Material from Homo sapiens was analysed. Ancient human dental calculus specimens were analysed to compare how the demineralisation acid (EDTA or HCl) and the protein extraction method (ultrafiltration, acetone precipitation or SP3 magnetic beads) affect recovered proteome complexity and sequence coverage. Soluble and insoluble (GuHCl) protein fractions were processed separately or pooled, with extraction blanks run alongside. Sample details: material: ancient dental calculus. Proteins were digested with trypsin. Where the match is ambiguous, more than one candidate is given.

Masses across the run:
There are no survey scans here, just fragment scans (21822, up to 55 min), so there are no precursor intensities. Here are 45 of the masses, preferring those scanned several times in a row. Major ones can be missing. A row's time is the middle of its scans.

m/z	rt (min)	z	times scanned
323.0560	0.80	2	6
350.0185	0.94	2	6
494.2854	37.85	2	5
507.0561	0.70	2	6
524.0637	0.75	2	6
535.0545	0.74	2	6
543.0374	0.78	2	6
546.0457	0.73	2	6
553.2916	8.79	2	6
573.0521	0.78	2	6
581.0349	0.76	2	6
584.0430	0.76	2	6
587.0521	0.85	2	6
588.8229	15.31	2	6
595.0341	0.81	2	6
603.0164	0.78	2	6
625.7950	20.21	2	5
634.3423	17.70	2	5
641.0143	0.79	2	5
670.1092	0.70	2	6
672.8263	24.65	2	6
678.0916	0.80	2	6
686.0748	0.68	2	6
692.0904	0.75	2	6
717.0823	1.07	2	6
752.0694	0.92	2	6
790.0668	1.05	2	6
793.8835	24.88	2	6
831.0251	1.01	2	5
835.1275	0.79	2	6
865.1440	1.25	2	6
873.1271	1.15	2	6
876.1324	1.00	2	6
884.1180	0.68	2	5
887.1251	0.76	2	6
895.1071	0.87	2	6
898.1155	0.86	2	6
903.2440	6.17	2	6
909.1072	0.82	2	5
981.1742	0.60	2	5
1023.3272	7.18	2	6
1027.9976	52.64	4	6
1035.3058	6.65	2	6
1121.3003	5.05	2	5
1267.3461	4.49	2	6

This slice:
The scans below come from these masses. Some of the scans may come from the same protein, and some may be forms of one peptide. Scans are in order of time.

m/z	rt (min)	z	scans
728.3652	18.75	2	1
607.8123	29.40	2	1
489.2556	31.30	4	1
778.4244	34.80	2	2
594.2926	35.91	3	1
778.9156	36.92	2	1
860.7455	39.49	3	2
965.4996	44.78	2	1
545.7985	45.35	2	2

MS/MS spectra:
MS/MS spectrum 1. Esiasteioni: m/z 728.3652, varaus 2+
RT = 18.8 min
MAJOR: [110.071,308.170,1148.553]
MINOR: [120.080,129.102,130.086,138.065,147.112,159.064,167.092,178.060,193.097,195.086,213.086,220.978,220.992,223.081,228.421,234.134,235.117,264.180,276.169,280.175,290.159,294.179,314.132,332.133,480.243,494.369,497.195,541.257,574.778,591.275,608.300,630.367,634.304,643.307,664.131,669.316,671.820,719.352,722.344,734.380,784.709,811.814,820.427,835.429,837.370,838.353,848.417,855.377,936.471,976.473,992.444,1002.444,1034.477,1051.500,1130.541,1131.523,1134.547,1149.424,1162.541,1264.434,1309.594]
Peak assignments: {"y1 +K": 147.112, "y2 +F": 294.179, "y4 +GE": 480.243, "y5 +Q": 608.300, "y6 +N": 722.344, "y7 +L": 835.429, "y8 +T": 936.471, "y9 +D": 1051.500, "y10 +P": 1148.553, "y10^2+": 574.778, "y11^2+ +H": 643.307, "y12^2+ +G": 671.820, "b3 +LGH": 308.170, "b7": 734.380, "b8 +N": 848.417, "b9 +Q": 976.473, "b11 +GE": 1162.541, "y1-18": 129.102, "y1-17": 130.086, "y2-18": 276.169, "y5-17": 591.275, "y9-17": 1034.477, "y10-18": 1130.541, "y10-17": 1131.523, "y11-18^2+": 634.304, "b3-18": 290.159, "a3": 280.175, "a8": 820.427, "a11": 1134.547, "prec-18^2+": 719.352, "internal GH-28": 167.092, "internal GH": 195.086, "internal PD": 213.086, "internal HP": 235.117, "internal PDT": 314.132, "internal PDTLN": 541.257, "internal PDTLNQ": 669.316, "imm(H)": 110.071, "imm(F)": 120.080}
Sequence: LGHPDTLNQGEFK
Conf.: 99%

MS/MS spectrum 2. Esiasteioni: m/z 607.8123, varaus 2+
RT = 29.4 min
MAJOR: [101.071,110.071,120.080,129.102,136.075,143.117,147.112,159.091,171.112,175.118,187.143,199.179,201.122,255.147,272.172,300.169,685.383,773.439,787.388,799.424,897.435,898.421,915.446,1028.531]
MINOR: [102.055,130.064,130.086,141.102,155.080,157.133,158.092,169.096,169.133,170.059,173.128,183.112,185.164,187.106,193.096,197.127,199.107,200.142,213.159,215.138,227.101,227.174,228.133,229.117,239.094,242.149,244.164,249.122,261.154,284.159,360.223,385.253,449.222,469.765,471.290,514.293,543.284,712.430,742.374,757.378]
Peak assignments: {"y1 +R": 175.118, "y2 +P": 272.172, "y3 +L": 385.253, "y4 +E": 514.293, "y7 +GSQ[Deamidated]": 787.388, "y8 +Q": 915.446, "y9 +L": 1028.531, "b2 +WL": 300.169, "y1-17": 158.092, "y8-18": 897.435, "y8-17": 898.421, "y8-18^2+": 449.222, "imm(Q)": 101.071, "imm(E)": 102.055, "imm(W)": 159.091}
Sequence: WLQGSQ[Deamidated]ELPR
Conf.: 95%

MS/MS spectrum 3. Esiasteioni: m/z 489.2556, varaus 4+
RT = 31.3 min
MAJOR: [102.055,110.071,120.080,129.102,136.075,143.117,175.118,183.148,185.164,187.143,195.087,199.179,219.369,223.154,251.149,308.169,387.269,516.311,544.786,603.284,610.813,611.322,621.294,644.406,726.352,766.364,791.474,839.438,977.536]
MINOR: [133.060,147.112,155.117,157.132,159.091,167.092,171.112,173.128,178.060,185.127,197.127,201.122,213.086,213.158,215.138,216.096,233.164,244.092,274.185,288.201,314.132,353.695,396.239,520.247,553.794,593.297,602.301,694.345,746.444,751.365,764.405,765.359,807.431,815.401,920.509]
Peak assignments: {"y1 +R": 175.118, "y2 +V": 274.185, "y3 +L": 387.269, "y4 +E": 516.311, "y5 +K": 644.406, "y6 +F": 791.474, "y6^2+": 396.239, "y7 +E": 920.509, "y8 +G": 977.536, "y9^2+ +Q[Deamidated]": 553.794, "y10^2+ +N": 610.813, "b2 +LG": 171.112, "b3 +H": 308.169, "b5 +PD": 520.247, "b6 +T": 621.294, "y9-18^2+": 544.786, "y10-17^2+": 602.301, "y14-17^2+": 815.401, "b6-18": 603.284, "a2": 143.117, "a6": 593.297, "internal GH-28": 167.092, "internal LV-28": 185.164, "internal TL-28": 187.143, "internal GH": 195.087, "internal TL-18": 197.127, "internal PD": 213.086, "internal LV": 213.158, "internal TL": 215.138, "internal NQ[Deamidated]-28": 216.096, "internal NQ[Deamidated]": 244.092, "internal PDT": 314.132, "imm(E)": 102.055, "imm(H)": 110.071, "imm(F)": 120.080}
Sequence: LGHPDTLNQ[Deamidated]GEFKELVR
Conf.: 90%
Next best: LGHPDTLN[Deamidated]QGEFKELVR, 5%
Localization is not certain.

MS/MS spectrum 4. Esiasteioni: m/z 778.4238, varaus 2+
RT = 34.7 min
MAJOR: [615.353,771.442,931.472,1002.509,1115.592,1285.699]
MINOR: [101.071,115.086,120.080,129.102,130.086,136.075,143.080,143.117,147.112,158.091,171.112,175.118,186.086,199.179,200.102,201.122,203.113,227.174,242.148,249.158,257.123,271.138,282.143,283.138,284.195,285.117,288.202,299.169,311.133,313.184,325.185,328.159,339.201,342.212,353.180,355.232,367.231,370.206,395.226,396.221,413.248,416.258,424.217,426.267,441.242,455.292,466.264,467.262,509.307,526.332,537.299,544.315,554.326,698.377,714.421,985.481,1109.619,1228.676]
Peak assignments: {"y1 +R": 175.118, "y2 +L": 288.202, "y4 +GA": 416.258, "y5 +Q": 544.315, "y6 +A": 615.353, "y7 +V": 714.421, "y8 +G": 771.442, "y9 +C[Carbamidomethyl]": 931.472, "y10 +A": 1002.509, "y11 +L": 1115.592, "y12 +L": 1228.676, "y13 +G": 1285.699, "b2 +AA": 143.080, "b3 +Q": 271.138, "b4 +G": 328.159, "b5 +L": 441.242, "b6 +L": 554.326, "y1-17": 158.091, "y3-17": 342.212, "y10-17": 985.481, "b4-17": 311.133, "b5-17": 424.217, "b6-17": 537.299, "a2": 115.086, "a5": 413.248, "a6": 526.332, "internal GL-28": 143.117, "internal GL": 171.112, "internal QG": 186.086, "internal LL-28": 199.179, "internal AQ": 200.102, "internal LL": 227.174, "internal GAL": 242.148, "internal AQG": 257.123, "internal GLL": 284.195, "internal QGL": 299.169, "internal GLLA": 355.232, "internal AQGL": 370.206, "imm(Q)": 101.071}
Sequence: AAQGLLAC[Carbamidomethyl]GVAQGALR
Conf.: 99%

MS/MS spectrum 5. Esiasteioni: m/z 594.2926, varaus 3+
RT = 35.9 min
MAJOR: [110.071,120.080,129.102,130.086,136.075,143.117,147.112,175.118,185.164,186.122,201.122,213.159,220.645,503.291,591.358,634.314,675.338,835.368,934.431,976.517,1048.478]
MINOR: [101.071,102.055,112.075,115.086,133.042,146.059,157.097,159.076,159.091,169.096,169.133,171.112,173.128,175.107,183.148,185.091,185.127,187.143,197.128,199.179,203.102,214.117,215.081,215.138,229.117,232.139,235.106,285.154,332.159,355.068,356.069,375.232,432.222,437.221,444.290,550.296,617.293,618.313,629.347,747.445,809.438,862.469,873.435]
Peak assignments: {"y1 +R": 175.118, "y3 +SI": 375.232, "y4 +Q": 503.291, "y5 +N[Deamidated]": 618.313, "y6 +G": 675.338, "y7 +C[Carbamidomethyl]": 835.368, "y8 +V": 934.431, "y9 +N": 1048.478, "b2 +TT": 203.102, "b6": 634.314, "b2-18": 185.091, "b3-18": 332.159, "b6-17": 617.293, "a2": 175.107, "internal ANV": 285.154, "internal FANV": 432.222, "imm(Q)": 101.071, "imm(F)": 120.080, "imm(C(cam))": 133.042}
Sequence: TTFANVVNVC[Carbamidomethyl]GN[Deamidated]QSIR
Conf.: 95%

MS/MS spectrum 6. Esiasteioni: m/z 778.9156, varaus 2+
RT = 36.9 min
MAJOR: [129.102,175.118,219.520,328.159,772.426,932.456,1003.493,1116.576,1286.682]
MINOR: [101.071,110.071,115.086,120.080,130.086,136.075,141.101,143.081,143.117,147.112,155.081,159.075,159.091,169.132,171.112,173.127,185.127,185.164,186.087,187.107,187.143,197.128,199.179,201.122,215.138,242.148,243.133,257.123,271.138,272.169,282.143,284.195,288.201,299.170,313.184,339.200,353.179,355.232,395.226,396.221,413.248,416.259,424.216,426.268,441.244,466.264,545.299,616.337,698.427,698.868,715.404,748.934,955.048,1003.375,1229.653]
Compared with scan 4, the neutral mass is about 0.98 Da heavier. Recurring here: that scan's b2, b3, b4, b5, y1, y2 and y4. Shifted by that mass: scan 4's y5 to 545.299, y6 to 616.337, y7 to 715.404, y8 to 772.426, y9 to 932.456.
Peak assignments: {"y1 +R": 175.118, "y2 +L": 288.201, "y4 +GA": 416.259, "y5 +Q[Deamidated]": 545.299, "y6 +A": 616.337, "y7 +V": 715.404, "y8 +G": 772.426, "y9 +C[Carbamidomethyl]": 932.456, "y10 +A": 1003.493, "y11 +L": 1116.576, "y12 +L": 1229.653, "y13 +G": 1286.682, "b2 +AA": 143.081, "b3 +Q": 271.138, "b4 +G": 328.159, "b5 +L": 441.244, "b5-17": 424.216, "a2": 115.086, "a5": 413.248, "internal GL-28": 143.117, "internal GL": 171.112, "internal LA": 185.127, "internal QG": 186.087, "internal GAL": 242.148, "internal AQG": 257.123, "internal GLL": 284.195, "internal QGL": 299.170, "internal GLLA": 355.232, "imm(Q)": 101.071}
Sequence: AAQGLLAC[Carbamidomethyl]GVAQ[Deamidated]GALR
Conf.: 99%

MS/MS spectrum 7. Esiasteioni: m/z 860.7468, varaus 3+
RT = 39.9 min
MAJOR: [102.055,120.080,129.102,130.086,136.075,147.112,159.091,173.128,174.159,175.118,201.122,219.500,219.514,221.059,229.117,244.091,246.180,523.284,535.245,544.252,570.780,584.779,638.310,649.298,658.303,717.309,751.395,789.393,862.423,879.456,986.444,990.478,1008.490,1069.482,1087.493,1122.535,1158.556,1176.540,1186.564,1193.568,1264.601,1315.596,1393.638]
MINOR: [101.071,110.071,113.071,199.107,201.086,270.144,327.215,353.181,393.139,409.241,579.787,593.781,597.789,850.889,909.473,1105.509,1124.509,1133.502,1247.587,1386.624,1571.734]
Peak assignments: {"y8": 990.478, "b2 +TV": 201.122, "b10": 1087.493, "b11 +V": 1186.564, "b10-18": 1069.482, "b15-17": 1571.734, "a2": 173.128, "imm(Q)": 101.071, "imm(E)": 102.055}
Sequence: TVVQEMVNGEVVSSQ[Deamidated]VQEIEELM with an M+2 precursor
Conf.: 40%
Next best: TVVQEMVNGEVVSSQVQ[Deamidated]EIEELM with an M+2 precursor, 10%; TVVQEMVNGEVVSSQVQEIEELM with an M+3 precursor, 5%
Either deamidation, or the instrument picked a heavier isotope.

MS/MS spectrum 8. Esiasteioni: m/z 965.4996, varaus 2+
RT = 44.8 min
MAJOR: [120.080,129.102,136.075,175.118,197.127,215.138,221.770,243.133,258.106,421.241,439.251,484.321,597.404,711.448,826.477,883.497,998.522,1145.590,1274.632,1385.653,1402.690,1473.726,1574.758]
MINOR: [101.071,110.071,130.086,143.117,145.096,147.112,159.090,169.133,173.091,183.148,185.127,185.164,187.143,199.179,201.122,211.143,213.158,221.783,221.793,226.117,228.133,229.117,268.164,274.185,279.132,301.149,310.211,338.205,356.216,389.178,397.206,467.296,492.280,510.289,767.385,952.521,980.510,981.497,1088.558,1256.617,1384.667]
Peak assignments: no assignments
Sequence: no peptide assigned

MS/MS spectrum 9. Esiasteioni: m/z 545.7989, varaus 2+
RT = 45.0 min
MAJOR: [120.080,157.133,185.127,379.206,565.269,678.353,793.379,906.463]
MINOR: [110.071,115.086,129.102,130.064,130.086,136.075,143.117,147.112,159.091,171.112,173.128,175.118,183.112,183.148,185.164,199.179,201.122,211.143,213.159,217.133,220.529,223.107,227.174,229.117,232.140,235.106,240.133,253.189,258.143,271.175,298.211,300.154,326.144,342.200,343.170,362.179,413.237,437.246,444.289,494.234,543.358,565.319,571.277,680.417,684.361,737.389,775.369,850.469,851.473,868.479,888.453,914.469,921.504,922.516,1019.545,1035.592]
Peak assignments: {"y1 +R": 175.118, "y4 +NQ[Deamidated]F": 565.269, "y5 +I": 678.353, "y6 +N[Deamidated]": 793.379, "y7 +L": 906.463, "y8 +L": 1019.545, "b2 +AL": 185.127, "b3 +L": 298.211, "b4 +N[Deamidated]": 413.237, "a2": 157.133, "internal LL-28": 199.179, "internal LN[Deamidated]-28": 201.122, "internal LL": 227.174, "internal LN[Deamidated]": 229.117, "internal LLN[Deamidated]": 342.200, "imm(F)": 120.080}
Sequence: ALLN[Deamidated]INQ[Deamidated]FR
Conf.: 50%
Next best: ALLN[Deamidated]IN[Deamidated]QFR, 50%
Localization is not certain.

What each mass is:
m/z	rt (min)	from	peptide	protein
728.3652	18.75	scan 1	LGHPDTLNQGEFK	S100A9
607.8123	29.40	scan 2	WLQGSQ[Deamidated]ELPR	IGHA1 (or a close relative)
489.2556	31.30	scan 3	LGHPDTLNQ[Deamidated]GEFKELVR (site uncertain)	S100A9
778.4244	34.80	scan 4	AAQGLLAC[Carbamidomethyl]GVAQGALR	PGLYRP1
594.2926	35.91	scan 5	TTFANVVNVC[Carbamidomethyl]GN[Deamidated]QSIR	RNASE3
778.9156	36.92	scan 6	AAQGLLAC[Carbamidomethyl]GVAQ[Deamidated]GALR	PGLYRP1
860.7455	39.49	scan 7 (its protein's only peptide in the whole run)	TVVQEMVNGEVVSSQ[Deamidated]VQEIEELM with an M+2 precursor (only a guess)	KRT12 (or a close relative), a contaminant, if the peptide is right (rests on one peptide)
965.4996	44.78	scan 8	not assigned	-
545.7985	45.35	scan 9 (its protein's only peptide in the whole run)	ALLN[Deamidated]INQ[Deamidated]FR (site uncertain)	TTLL13 (rests on one peptide)

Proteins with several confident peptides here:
- Scans 1 and 3: 2 peptides of Protein S100-A9 (S100A9, P06702). These scans cover residues 26-42 of its 114 residues.